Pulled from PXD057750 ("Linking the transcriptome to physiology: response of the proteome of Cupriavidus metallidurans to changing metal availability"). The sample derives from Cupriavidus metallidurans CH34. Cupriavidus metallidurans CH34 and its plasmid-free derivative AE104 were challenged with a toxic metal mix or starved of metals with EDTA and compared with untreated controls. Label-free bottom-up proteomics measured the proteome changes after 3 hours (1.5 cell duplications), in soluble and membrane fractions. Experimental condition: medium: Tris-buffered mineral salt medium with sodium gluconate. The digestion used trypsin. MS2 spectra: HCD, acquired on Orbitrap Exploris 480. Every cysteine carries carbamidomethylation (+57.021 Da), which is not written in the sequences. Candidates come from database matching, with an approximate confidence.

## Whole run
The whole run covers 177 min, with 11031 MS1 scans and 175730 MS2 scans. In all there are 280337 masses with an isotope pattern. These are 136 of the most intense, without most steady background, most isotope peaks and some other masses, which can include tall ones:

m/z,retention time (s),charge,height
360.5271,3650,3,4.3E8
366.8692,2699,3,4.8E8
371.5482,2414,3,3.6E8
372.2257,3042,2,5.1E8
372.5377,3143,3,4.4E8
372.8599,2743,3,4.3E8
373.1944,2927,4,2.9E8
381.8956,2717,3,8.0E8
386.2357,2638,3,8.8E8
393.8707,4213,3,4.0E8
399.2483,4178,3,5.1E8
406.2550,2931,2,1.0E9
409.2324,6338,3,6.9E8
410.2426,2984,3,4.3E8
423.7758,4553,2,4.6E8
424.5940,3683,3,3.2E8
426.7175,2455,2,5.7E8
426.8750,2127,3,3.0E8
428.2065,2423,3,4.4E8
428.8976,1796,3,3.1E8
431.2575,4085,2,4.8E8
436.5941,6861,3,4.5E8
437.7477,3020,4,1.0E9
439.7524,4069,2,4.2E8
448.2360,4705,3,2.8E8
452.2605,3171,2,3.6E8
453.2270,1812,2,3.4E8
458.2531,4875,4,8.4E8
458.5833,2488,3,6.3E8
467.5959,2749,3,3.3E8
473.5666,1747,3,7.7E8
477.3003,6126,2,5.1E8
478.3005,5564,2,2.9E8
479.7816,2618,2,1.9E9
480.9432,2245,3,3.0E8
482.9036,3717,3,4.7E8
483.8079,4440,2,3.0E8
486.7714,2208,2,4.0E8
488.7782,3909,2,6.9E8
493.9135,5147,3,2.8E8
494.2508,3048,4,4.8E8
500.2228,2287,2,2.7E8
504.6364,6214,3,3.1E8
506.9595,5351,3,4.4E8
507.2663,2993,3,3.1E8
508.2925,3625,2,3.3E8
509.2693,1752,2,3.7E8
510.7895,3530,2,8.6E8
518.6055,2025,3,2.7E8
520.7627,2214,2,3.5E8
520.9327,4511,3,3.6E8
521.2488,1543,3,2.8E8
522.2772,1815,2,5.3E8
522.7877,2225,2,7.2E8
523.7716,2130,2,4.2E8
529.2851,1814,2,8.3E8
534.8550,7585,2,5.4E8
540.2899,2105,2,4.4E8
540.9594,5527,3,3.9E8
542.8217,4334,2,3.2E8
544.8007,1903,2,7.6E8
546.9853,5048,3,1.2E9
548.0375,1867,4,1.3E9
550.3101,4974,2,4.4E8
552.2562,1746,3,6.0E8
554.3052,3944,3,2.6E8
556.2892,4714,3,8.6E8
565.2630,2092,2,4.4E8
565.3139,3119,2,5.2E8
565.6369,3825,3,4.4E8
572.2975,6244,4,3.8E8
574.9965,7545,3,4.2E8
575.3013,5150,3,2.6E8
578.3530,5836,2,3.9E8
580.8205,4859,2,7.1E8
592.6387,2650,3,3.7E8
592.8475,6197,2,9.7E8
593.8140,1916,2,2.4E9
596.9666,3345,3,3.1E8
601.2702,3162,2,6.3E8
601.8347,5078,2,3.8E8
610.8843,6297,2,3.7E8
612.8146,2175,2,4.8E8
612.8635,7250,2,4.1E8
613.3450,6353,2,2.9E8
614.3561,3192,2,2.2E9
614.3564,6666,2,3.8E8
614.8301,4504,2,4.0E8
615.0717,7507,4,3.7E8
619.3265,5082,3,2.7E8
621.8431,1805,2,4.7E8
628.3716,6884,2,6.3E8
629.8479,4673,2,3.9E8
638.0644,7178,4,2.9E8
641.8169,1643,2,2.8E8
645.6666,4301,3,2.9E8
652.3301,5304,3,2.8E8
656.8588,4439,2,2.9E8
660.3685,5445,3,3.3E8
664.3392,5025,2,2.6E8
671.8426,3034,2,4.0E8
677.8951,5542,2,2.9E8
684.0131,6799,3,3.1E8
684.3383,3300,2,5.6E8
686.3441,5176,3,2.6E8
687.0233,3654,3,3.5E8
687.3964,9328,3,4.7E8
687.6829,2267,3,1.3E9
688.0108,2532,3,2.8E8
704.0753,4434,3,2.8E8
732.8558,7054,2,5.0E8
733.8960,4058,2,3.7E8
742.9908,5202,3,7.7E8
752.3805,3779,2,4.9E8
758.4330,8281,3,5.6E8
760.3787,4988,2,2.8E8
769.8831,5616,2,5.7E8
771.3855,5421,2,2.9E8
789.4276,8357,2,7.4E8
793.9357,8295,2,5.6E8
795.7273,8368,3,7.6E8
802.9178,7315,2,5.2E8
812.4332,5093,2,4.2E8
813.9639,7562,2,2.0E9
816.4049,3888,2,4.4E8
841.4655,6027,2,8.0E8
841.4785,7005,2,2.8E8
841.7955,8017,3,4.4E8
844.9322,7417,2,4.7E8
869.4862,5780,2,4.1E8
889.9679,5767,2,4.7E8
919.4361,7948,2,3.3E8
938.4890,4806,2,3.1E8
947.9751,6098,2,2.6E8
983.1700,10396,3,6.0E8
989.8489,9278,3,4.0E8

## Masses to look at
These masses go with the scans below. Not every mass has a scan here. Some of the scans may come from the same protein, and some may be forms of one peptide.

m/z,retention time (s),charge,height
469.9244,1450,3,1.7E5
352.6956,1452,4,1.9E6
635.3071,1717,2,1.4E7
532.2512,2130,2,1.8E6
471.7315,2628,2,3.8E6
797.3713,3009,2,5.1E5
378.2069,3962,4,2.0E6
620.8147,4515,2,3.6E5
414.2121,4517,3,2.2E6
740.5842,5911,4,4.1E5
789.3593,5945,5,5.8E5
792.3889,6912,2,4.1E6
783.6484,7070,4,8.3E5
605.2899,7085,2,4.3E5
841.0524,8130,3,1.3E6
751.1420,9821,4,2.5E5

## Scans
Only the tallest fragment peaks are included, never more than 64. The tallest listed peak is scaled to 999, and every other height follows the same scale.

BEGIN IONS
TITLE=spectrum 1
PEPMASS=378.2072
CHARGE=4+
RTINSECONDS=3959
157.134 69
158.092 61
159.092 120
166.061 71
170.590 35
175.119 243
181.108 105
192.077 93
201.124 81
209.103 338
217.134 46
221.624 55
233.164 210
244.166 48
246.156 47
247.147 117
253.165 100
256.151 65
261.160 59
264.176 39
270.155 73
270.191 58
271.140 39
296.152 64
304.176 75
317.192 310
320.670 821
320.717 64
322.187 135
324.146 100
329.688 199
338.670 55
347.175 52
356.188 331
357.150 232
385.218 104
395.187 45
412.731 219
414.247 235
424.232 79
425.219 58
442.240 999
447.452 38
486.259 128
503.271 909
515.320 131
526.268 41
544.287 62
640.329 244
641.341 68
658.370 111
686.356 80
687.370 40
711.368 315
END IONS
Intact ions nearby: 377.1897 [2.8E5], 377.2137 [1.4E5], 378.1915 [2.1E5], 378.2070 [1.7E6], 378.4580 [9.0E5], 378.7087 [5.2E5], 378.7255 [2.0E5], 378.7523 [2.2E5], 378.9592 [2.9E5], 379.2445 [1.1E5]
Peak labels: 175.12 y1, 246.16 y2, 317.19 y3, 503.27 y4, 640.33 y5, 320.67 y5^2, 711.37 y6, 356.19 y6^2, 412.73 y7^2, 486.26 y8^2, 270.19 b2, 385.22 b3, 442.24 b4, 221.62 b4^2, 686.36 b6, 158.09 y1-NH3, 526.27 y9-NH3^2, 253.17 b2-NH3, 424.23 b4-H2O, 425.22 b4-NH3, 414.25 a4, 658.37 a6, 181.11 AH-CO internal, 209.10 AH internal, 233.16 FL-CO internal, 261.16 FL internal, 296.15 HW-CO internal, 322.19 LAH internal, 324.15 HW internal, 159.09 imm. W
Top hit: LRDGPFLAHWAAR - firm, 99%
Source protein: Glyoxalase-like domain-containing protein (Rmet_2508, Q1LKE1)

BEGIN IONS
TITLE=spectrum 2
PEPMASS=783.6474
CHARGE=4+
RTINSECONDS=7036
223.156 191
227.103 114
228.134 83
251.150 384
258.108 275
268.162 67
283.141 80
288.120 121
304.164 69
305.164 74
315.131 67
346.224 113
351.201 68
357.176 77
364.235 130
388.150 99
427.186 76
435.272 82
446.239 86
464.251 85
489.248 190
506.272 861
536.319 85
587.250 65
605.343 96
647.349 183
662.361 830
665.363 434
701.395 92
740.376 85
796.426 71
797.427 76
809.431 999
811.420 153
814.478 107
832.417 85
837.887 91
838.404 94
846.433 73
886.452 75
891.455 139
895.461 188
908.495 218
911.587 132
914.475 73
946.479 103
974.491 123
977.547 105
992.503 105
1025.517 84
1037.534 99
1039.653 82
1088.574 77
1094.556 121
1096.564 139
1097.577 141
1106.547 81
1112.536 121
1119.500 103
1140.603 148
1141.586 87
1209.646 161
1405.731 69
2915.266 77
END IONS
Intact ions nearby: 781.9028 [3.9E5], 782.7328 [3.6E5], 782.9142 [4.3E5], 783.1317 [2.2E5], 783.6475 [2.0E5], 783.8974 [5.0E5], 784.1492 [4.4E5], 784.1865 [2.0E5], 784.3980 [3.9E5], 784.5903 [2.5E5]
Peak labels: 506.27 y4, 605.34 y5, 662.36 y6, 809.43 y7, 908.50 y8, 1037.53 y9, 1094.56 y10, 251.15 b2, 364.24 b3, 435.27 b4, 536.32 b5, 665.36 b6, 891.46 b8, 992.50 b9, 1405.73 b13, 895.46 b17^2, 1112.54 b21^2, 305.16 y2-NH3, 489.25 y4-NH3, 346.22 b3-H2O, 647.35 b6-H2O, 974.49 b9-H2O, 886.45 b17-H2O^2, 223.16 a2, 227.10 EP internal, 288.12 ESA internal, 304.16 VFG internal
Top hit: HLIATEPETIDGKPESAFTGEVFGVPSFR - firm, 99%
Source protein: Phosphoserine phosphatase (serB2, Q1LJ90)

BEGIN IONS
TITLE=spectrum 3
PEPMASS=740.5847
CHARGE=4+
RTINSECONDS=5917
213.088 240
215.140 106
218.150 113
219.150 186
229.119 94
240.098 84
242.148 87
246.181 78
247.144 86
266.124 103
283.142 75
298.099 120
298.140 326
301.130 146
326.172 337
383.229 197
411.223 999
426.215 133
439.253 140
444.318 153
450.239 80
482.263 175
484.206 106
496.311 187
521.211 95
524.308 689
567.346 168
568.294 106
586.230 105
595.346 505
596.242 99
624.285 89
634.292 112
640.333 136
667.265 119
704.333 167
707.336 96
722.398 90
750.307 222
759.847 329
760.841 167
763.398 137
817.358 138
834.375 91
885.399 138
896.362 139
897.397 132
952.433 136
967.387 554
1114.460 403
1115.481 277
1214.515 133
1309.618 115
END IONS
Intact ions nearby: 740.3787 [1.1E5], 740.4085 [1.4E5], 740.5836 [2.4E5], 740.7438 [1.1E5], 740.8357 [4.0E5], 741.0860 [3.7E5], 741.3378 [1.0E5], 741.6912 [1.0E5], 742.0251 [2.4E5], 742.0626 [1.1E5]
Peak labels: 426.22 y4, 586.23 y5, 885.40 y8, 759.85 y14^2, 817.36 y15^2, 301.13 b2, 896.36 b7, 967.39 b8, 484.21 b8^2, 1114.46 b9, 760.84 b13-H2O^2, 326.17 LDP internal, 521.21 PDGHN internal
Top hit: YHPDYYGAFVLDPDGHNIEAVCHQAA - good, 90%
Source protein: VOC domain-containing protein (Rmet_5189, Q1LCS8)

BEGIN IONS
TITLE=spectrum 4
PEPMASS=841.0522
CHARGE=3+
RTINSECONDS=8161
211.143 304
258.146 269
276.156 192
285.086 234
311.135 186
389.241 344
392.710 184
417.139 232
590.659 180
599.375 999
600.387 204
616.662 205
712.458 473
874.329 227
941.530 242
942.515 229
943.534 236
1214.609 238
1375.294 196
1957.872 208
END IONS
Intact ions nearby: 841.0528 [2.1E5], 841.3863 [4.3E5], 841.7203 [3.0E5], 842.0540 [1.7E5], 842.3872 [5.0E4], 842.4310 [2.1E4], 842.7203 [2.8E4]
Peak labels: 276.16 y2, 389.24 y3, 599.38 y5, 712.46 y6, 941.53 y8, 417.14 b3, 258.15 y2-H2O, 211.14 LP internal
Top hit: WDDFGSTTFYSDSANDLPLLEK - good, 90%
Source protein: Phosphoserine phosphatase (serB2, Q1LJ90)

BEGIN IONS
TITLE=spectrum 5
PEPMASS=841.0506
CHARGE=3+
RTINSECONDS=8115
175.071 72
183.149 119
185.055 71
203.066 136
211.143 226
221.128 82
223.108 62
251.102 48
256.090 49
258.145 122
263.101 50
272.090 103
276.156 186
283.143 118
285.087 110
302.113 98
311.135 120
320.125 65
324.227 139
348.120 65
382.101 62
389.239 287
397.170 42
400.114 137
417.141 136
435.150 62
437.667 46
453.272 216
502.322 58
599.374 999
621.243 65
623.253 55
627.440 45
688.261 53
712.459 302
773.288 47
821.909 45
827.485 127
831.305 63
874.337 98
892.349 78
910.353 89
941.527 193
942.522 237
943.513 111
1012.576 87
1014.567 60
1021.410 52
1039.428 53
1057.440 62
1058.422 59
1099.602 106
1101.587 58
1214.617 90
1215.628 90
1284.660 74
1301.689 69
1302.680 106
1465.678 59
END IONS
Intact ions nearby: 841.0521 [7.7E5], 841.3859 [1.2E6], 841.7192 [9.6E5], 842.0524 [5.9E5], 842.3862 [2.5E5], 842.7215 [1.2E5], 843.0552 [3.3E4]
The same precursor as scan 4. Recurring here: scan 4's b3, y2, y3, y5, y6 and y8.
Peak labels: 276.16 y2, 389.24 y3, 502.32 y4, 599.37 y5, 712.46 y6, 827.49 y7, 941.53 y8, 1012.58 y9, 1099.60 y10, 1214.62 y11, 302.11 b2, 417.14 b3, 910.35 b8, 1057.44 b9, 258.15 y2-H2O, 892.35 b8-H2O, 1039.43 b9-H2O, 175.07 SD-CO internal, 183.15 LP-CO internal, 185.06 SD-H2O internal, 203.07 SD internal, 211.14 LP internal, 223.11 YS-CO internal, 251.10 YS internal, 263.10 DF internal, 320.13 DFG internal, 324.23 LPL internal, 435.15 DDFG internal, 453.27 PLLE internal, 1215.63 y11 iso1
Top hit: WDDFGSTTFYSDSANDLPLLEK - firm, 99%
Source protein: Phosphoserine phosphatase (serB2, Q1LJ90)

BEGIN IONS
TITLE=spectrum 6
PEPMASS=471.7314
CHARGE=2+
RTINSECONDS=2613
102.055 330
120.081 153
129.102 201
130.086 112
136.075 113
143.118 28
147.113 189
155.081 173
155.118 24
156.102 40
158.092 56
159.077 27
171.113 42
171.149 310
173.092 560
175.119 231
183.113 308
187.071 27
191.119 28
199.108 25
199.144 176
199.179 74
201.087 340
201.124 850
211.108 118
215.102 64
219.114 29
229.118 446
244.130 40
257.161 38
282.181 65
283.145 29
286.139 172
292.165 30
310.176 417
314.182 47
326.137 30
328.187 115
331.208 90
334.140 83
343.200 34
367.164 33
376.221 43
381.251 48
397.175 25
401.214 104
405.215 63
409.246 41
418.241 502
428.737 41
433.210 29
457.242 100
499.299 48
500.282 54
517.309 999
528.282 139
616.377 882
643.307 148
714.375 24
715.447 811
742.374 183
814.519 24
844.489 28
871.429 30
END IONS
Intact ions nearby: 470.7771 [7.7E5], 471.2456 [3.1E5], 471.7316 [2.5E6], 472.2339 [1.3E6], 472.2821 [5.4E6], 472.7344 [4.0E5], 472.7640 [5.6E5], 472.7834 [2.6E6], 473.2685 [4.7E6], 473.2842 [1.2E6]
Peak labels: 147.11 y1, 310.18 y2, 457.24 y3, 528.28 y4, 643.31 y5, 742.37 y6, 871.43 y7, 201.09 b2, 129.10 y1-H2O, 130.09 y1-NH3, 292.17 y2-H2O, 397.18 b4-H2O, 173.09 a2, 286.14 VDA internal, 334.14 DAF internal, 433.21 VDAF internal, 102.06 imm. E, 120.08 imm. F, 136.08 imm. Y
Top hit: AEVDAFYK - firm, 99%
Source protein: VOC domain-containing protein (Rmet_5189, Q1LCS8)
Looks chimeric with: EVVVVSGVR (2+), giving 175.12 y1, 229.12 b2, 328.19 b3, 331.21 y3, 418.24 y4, 517.31 y5, 616.38 y6, 715.45 y7

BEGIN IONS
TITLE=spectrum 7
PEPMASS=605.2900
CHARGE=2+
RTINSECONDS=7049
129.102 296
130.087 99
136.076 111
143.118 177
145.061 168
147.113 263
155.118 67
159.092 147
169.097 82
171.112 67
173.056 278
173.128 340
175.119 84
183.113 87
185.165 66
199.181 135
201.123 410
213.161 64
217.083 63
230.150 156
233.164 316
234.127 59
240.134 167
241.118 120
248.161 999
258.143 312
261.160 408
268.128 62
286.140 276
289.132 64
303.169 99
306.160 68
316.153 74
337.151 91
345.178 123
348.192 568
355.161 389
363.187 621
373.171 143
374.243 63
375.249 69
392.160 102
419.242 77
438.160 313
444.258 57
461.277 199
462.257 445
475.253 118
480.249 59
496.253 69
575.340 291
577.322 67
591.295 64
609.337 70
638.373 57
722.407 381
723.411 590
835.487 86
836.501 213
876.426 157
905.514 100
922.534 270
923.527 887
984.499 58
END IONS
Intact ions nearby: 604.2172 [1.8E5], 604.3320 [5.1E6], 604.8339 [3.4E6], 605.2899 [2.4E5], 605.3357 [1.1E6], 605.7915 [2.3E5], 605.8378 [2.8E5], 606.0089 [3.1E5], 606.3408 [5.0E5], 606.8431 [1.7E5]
Peak labels: 175.12 y1, 306.16 y2, 419.24 y3, 591.30 y5, 876.43 y8, 289.13 y2-NH3, 159.09 imm. W
Top hit: WFGLDGDLMR - good, 90%
Source protein: Glyoxalase-like domain-containing protein (Rmet_2508, Q1LKE1)
Looks chimeric with: DGISLFLVDTK (2+), giving 147.11 y1, 173.06 b2, 248.16 y2, 286.14 b3, 363.19 y3, 373.17 b4, 462.26 y4, 575.34 y5, 722.41 y6, 835.49 y7

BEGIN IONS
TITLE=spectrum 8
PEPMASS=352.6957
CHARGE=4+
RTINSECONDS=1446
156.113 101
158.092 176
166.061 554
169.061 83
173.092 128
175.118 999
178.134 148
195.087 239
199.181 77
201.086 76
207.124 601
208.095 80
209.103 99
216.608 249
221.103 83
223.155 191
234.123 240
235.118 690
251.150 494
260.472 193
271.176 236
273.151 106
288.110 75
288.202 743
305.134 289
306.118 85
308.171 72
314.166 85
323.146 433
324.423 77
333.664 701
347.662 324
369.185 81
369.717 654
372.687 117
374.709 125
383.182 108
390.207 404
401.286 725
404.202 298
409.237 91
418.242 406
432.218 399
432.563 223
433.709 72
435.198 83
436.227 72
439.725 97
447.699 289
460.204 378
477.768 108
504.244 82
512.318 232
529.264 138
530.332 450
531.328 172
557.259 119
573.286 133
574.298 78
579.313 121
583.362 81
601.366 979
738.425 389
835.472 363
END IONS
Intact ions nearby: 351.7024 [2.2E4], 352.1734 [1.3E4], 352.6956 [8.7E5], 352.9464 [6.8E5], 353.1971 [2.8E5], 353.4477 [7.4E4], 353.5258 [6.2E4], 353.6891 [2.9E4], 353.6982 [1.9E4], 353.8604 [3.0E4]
Peak labels: 175.12 y1, 288.20 y2, 401.29 y3, 530.33 y4, 601.37 y5, 738.43 y6, 369.72 y6^2, 835.47 y7, 418.24 y7^2, 579.31 y10^2, 324.42 y11^4, 251.15 b2, 308.17 b3, 436.23 b4, 573.29 b5, 404.20 b7^2, 439.73 b8^2, 504.24 b9^2, 158.09 y1-NH3, 271.18 y2-NH3, 512.32 y4-H2O, 583.36 y5-H2O, 409.24 y7-H2O^2, 477.77 y8-H2O^2, 223.16 a2, 173.09 AE-CO internal, 195.09 HG internal, 201.09 AE internal, 207.12 HP-CO internal, 209.10 HA internal, 235.12 HP internal, 323.15 HGQ internal, 435.20 PHAE internal, 460.20 HGQH internal
Top hit: LHGQHPHAELLR - firm, 99%
Source protein: Glyoxalase-like domain-containing protein (Rmet_2508, Q1LKE1)

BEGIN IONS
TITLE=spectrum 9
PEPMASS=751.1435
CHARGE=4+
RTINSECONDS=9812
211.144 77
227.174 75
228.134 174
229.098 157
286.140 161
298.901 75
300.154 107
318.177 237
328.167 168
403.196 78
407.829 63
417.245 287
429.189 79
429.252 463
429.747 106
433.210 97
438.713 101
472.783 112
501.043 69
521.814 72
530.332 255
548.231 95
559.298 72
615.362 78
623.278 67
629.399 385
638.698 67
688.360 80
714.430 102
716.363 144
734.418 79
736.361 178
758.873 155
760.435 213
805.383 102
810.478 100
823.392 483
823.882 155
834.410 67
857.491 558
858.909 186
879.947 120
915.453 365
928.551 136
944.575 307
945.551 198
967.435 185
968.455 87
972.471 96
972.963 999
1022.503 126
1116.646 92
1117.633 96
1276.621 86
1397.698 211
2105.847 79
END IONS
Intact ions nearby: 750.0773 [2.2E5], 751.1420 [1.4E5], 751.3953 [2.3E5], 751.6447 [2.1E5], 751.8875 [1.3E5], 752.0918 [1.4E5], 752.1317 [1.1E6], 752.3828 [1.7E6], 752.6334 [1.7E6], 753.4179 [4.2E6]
Peak labels: 734.42 y7, 944.58 y9, 472.78 y9^2, 1116.65 y11, 623.28 b6, 736.36 b7, 967.44 b9
Top hit: HLEAGDLCAVVTATNSFVTAPIAQAFGIK - tentative, 60%
Source protein: Phosphoserine phosphatase (serB2, Q1LJ90), if the peptide is right

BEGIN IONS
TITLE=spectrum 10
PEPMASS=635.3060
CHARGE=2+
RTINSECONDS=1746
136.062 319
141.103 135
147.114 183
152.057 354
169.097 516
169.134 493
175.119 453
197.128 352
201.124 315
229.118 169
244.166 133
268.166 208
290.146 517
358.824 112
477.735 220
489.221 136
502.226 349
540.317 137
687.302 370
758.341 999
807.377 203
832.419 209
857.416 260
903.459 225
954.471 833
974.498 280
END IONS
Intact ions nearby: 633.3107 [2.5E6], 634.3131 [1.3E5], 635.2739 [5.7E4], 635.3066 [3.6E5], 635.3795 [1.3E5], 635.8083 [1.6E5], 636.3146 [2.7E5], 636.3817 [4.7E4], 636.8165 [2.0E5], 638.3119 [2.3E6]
Peak labels: 175.12 y1, 290.15 y2, 502.23 y4, 687.30 y6, 758.34 y7, 857.42 y8, 954.47 y9, 477.74 y9^2, 169.10 b2-H2O, 169.13 PV-CO internal, 197.13 PV internal, 268.17 PVA internal
Top hit: VSEPVAANPDDR - firm, 99%
Source protein: Phosphoserine phosphatase (serB2, Q1LJ90)

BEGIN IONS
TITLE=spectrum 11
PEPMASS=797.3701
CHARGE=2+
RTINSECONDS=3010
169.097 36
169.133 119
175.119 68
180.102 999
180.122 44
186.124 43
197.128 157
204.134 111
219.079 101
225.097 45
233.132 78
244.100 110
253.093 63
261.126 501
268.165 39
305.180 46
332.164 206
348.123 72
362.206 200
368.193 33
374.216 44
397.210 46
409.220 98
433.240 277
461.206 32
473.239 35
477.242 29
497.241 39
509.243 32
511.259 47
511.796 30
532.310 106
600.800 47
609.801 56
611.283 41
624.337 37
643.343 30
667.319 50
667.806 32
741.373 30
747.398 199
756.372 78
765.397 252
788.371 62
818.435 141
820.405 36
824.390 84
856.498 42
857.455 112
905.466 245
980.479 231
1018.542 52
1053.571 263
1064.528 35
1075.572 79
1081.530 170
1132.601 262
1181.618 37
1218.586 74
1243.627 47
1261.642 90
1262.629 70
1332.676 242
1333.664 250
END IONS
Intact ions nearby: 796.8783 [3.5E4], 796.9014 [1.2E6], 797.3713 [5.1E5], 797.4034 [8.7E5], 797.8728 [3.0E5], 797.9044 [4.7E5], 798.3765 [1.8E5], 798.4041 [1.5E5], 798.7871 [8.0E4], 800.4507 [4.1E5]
Peak labels: 175.12 y1, 409.22 y3, 611.28 y5, 824.39 y7, 980.48 y9, 1081.53 y10, 1218.59 y11, 609.80 y11^2, 261.13 b2, 197.13 b2-CH4SO, 233.13 a2, 788.37 precursor-H2O^2
Top hit: M(+15.99)IDHTGVNVSDFSR - firm, 99%
Source protein: VOC domain-containing protein (Rmet_5189, Q1LCS8)
Looks chimeric with: LM(+15.99)AEGGLSASQVAGTGK (2+), giving 204.13 y2, 305.18 y3, 332.16 b3, 362.21 y4, 433.24 y5, 461.21 b4, 532.31 y6, 747.40 y8, 818.44 y9, 905.47 y10, 1075.57 y12, 1132.60 y13, 1261.64 y14, 1332.68 y15

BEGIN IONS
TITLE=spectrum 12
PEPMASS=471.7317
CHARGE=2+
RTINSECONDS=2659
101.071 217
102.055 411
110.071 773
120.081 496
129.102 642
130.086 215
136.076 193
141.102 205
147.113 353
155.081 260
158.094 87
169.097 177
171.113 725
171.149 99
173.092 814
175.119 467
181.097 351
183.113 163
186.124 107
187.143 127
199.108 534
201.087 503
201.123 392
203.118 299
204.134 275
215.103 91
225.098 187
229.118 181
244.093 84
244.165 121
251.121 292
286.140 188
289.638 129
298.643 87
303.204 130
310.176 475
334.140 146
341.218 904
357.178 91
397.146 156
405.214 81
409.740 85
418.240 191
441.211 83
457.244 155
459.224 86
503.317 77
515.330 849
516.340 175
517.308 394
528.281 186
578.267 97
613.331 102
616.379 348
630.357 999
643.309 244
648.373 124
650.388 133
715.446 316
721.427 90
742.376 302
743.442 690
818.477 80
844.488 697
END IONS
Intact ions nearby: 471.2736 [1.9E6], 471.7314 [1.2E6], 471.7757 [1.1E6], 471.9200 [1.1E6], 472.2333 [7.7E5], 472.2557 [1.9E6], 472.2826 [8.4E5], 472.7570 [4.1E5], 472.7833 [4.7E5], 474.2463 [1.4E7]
Same precursor as scan 6. The peaks in common include that scan's b2, y1, y2, y3, y4, y5 and y6.
Peak labels: 147.11 y1, 310.18 y2, 457.24 y3, 528.28 y4, 643.31 y5, 742.38 y6, 201.09 b2, 129.10 y1-H2O, 130.09 y1-NH3, 173.09 a2, 286.14 VDA internal, 334.14 DAF internal, 102.06 imm. E, 120.08 imm. F, 136.08 imm. Y
Top hit: AEVDAFYK - firm, 99%
Source protein: VOC domain-containing protein (Rmet_5189, Q1LCS8)
Looks chimeric with: EVVVVSGVR (2+), giving 175.12 y1, 229.12 b2, 418.24 y4, 517.31 y5, 616.38 y6, 715.45 y7

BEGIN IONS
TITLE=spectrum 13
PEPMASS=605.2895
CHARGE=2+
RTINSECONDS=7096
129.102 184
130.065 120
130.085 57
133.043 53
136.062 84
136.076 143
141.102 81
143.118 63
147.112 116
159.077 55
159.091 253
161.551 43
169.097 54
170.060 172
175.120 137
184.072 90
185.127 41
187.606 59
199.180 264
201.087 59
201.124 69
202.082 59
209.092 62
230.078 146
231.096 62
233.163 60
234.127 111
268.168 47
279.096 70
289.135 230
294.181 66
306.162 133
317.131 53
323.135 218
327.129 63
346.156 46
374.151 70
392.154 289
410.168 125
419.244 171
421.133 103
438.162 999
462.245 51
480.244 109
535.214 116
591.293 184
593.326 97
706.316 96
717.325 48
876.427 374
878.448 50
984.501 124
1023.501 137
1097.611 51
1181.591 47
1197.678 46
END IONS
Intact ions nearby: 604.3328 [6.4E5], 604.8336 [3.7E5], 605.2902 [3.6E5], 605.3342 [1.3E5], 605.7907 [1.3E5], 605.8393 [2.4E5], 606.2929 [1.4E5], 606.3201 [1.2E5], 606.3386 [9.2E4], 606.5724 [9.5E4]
Same precursor as scan 7. The peaks in common include scan 7's y1, y2, y3, y5 and y8.
Peak labels: 175.12 y1, 306.16 y2, 419.24 y3, 591.29 y5, 706.32 y6, 876.43 y8, 1023.50 y9, 289.14 y2-NH3, 159.09 imm. W
Top hit: WFGLDGDLMR - firm, 99%
Source protein: Glyoxalase-like domain-containing protein (Rmet_2508, Q1LKE1)

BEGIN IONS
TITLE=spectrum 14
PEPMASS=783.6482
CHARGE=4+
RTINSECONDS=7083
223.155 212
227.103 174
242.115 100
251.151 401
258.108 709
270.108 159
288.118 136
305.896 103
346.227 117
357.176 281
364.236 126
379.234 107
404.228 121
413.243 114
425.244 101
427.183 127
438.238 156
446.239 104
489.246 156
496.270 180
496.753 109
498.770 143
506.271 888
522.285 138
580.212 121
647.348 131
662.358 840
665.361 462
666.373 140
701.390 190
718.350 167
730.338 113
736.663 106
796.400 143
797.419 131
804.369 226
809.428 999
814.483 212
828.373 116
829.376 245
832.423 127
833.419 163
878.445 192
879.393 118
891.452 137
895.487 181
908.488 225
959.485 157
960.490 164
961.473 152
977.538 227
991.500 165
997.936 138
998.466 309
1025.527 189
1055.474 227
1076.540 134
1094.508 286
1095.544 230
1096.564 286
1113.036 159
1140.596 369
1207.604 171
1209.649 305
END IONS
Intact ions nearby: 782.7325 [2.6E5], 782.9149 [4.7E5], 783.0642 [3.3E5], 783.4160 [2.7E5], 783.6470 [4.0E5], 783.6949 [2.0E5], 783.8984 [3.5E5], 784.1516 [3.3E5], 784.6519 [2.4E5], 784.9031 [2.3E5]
The same precursor as scan 2. Recurring here: scan 2's b2, b3, b6, b8, y4, y6, y7 and y8.
Peak labels: 506.27 y4, 662.36 y6, 809.43 y7, 908.49 y8, 251.15 b2, 364.24 b3, 665.36 b6, 891.45 b8, 446.24 b8^2, 496.75 b9^2, 489.25 y4-NH3, 1076.54 y10-H2O, 346.23 b3-H2O, 647.35 b6-H2O, 960.49 b18-NH3^2, 223.16 a2, 270.11 ESA-H2O internal, 288.12 ESA internal
Top hit: HLIATEPETIDGKPESAFTGEVFGVPSFR - good, 90%
Source protein: Phosphoserine phosphatase (serB2, Q1LJ90)

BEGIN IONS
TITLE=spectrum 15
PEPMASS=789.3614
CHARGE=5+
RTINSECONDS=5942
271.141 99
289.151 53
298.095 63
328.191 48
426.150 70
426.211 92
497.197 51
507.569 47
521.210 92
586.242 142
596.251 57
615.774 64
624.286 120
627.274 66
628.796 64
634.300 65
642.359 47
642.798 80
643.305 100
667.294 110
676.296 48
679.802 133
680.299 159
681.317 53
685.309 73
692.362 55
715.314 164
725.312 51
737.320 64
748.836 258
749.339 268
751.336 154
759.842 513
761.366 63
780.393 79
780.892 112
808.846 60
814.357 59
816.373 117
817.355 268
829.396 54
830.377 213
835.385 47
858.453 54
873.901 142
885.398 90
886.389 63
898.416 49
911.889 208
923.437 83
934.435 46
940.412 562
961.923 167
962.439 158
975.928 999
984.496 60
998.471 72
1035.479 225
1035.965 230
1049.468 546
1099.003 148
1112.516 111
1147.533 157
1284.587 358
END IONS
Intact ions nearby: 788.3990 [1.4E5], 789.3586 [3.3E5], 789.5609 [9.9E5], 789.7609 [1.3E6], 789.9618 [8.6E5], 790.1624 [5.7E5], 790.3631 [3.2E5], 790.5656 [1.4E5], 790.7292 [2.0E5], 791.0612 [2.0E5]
Compared with scan 3, the neutral mass is about 983.46 Da heavier. The peaks in common include that scan's y4, y5, y8, y14^2 and y15^2. Moved by the same mass, divided by the ion's charge: that scan's b2 to 1284.59 (b12 here), b8^2 to 975.93 (b18^2 here).
Peak labels: 289.15 y3, 426.21 y4, 586.24 y5, 685.31 y6, 885.40 y8, 998.47 y9, 1112.52 y10, 759.84 y14^2, 817.36 y15^2, 873.90 y16^2, 923.44 y17^2, 816.37 y22^3, 1147.53 b11, 1284.59 b12, 642.80 b12^2, 748.84 b14^2, 830.38 b15^2, 911.89 b16^2, 940.41 b17^2, 627.27 b17^3, 975.93 b18^2, 1049.47 b19^2, 1099.00 b20^2, 271.14 y3-H2O, 751.34 y14-NH3^2, 808.85 y15-NH3^2, 829.40 b9-H2O, 298.10 CH internal, 521.21 PDGHN internal, 634.30 PDGHNI internal, 643.31 b12^2 iso1, 749.34 b14^2 iso1
Top hit: DN(-17.03)GGPGLRPHYHPDYYGAFVLDPDGHNIEAVCHQAA - tentative, 60%
Source protein: VOC domain-containing protein (Rmet_5189, Q1LCS8), if the peptide is right

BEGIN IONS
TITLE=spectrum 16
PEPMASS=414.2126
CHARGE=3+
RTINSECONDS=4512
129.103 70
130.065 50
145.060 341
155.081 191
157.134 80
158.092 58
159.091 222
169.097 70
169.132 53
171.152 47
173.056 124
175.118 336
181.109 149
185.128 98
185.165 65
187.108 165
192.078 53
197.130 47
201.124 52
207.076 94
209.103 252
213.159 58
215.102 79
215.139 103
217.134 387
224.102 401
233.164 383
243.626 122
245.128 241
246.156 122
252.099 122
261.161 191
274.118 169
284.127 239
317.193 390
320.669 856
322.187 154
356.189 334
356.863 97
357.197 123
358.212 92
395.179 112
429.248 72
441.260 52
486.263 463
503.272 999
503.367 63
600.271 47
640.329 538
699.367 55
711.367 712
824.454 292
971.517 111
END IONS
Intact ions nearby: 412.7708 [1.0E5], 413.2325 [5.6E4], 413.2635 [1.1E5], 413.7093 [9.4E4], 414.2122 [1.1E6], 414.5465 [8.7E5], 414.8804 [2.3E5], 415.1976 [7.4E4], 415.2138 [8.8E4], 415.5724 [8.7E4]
Compared with scan 1, this peptide measures about 269.18 Da lighter. Recurring here: that scan's y2, y3, y4, y5, y5^2, y6, y6^2 and y8^2. Moved by the same mass: scan 1's b4 to 173.06 (b2 here).
Peak labels: 175.12 y1, 246.16 y2, 317.19 y3, 503.27 y4, 640.33 y5, 320.67 y5^2, 711.37 y6, 356.19 y6^2, 824.45 y7, 971.52 y8, 486.26 y8^2, 356.86 y9^3, 173.06 b2, 158.09 y1-NH3, 243.63 y4-NH3^2, 252.10 b3-H2O, 145.06 a2, 155.08 GP internal, 157.13 LA-CO internal, 181.11 AH-CO internal, 185.13 LA internal, 209.10 AH internal, 217.13 PF-CO internal, 233.16 FL-CO internal, 245.13 PF internal, 261.16 FL internal, 322.19 LAH internal, 358.21 PFL internal, 429.25 PFLA internal, 159.09 imm. W, 357.20 y9^3 iso1
Top hit: DGPFLAHWAAR - firm, 99%
Source protein: Glyoxalase-like domain-containing protein (Rmet_2508, Q1LKE1)

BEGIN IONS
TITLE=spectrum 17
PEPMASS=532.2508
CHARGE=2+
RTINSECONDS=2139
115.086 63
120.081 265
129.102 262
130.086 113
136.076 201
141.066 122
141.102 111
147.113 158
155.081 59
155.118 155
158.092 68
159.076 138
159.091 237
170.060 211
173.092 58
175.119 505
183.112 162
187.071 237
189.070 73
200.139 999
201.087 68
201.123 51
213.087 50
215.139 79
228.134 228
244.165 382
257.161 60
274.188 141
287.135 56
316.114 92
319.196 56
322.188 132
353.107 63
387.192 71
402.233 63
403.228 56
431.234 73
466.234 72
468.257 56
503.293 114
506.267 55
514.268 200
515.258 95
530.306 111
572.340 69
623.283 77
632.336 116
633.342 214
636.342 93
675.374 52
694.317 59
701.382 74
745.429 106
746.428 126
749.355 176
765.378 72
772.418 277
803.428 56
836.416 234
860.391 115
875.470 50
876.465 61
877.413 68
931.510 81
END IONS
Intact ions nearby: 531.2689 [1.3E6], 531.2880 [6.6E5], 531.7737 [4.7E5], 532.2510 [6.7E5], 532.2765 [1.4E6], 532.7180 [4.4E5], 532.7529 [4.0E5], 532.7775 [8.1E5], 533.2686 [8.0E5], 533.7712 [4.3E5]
Peak labels: 175.12 y1, 387.19 y3, 749.36 y6, 877.41 y7, 158.09 y1-NH3, 860.39 y7-NH3, 136.08 imm. Y, 159.09 imm. W
Top hit: WQAQYPDR - firm, 98%
Source protein: Glyoxalase-like domain-containing protein (Rmet_2508, Q1LKE1)
Looks chimeric with: NIAEAVM(+15.99)TAK (2+), giving 147.11 y1, 228.13 b2, 319.20 y3, 466.23 y4, 636.34 y6, 765.38 y7, 836.42 y8

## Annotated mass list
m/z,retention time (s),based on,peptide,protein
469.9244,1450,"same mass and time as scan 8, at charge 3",LHGQHPHAELLR,Glyoxalase-like domain-containing protein (Q1LKE1)
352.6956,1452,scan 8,LHGQHPHAELLR,Glyoxalase-like domain-containing protein (Q1LKE1)
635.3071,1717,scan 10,VSEPVAANPDDR,serB2
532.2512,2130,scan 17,WQAQYPDR,Glyoxalase-like domain-containing protein (Q1LKE1)
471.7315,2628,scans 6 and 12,AEVDAFYK,VOC domain-containing protein (Q1LCS8)
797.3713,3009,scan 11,M(+15.99)IDHTGVNVSDFSR,VOC domain-containing protein (Q1LCS8)
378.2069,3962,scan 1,LRDGPFLAHWAAR,Glyoxalase-like domain-containing protein (Q1LKE1)
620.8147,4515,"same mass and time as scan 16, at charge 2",DGPFLAHWAAR,Glyoxalase-like domain-containing protein (Q1LKE1)
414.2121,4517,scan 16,DGPFLAHWAAR,Glyoxalase-like domain-containing protein (Q1LKE1)
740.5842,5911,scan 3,YHPDYYGAFVLDPDGHNIEAVCHQAA,VOC domain-containing protein (Q1LCS8)
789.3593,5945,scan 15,DN(-17.03)GGPGLRPHYHPDYYGAFVLDPDGHNIEAVCHQAA (uncertain),"VOC domain-containing protein (Q1LCS8), if the peptide is right"
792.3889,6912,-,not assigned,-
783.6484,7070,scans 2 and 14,HLIATEPETIDGKPESAFTGEVFGVPSFR,serB2
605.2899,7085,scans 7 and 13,WFGLDGDLMR,Glyoxalase-like domain-containing protein (Q1LKE1)
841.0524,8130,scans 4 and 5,WDDFGSTTFYSDSANDLPLLEK,serB2
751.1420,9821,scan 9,HLEAGDLCAVVTATNSFVTAPIAQAFGIK (uncertain),"serB2, if the peptide is right"

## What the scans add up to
- Scans 1, 7, 8, 13, 16 and 17: 5 peptides of Glyoxalase-like domain-containing protein (Rmet_2508, Q1LKE1). These scans cover residues 71-80, 83-95, 105-112 and 177-188 of its 225 residues.
- Scans 2, 4, 5, 10 and 14: 3 peptides of Phosphoserine phosphatase (serB2, Q1LJ90). These scans cover residues 129-157 and 175-208 of its 224 residues. Scan 9 may belong here too.
- Scans 3, 6, 11 and 12: 3 peptides of VOC domain-containing protein (Rmet_5189, Q1LCS8). These scans cover residues 1-14, 77-84 and 103-128 of its 128 residues. Scan 15 may belong here too.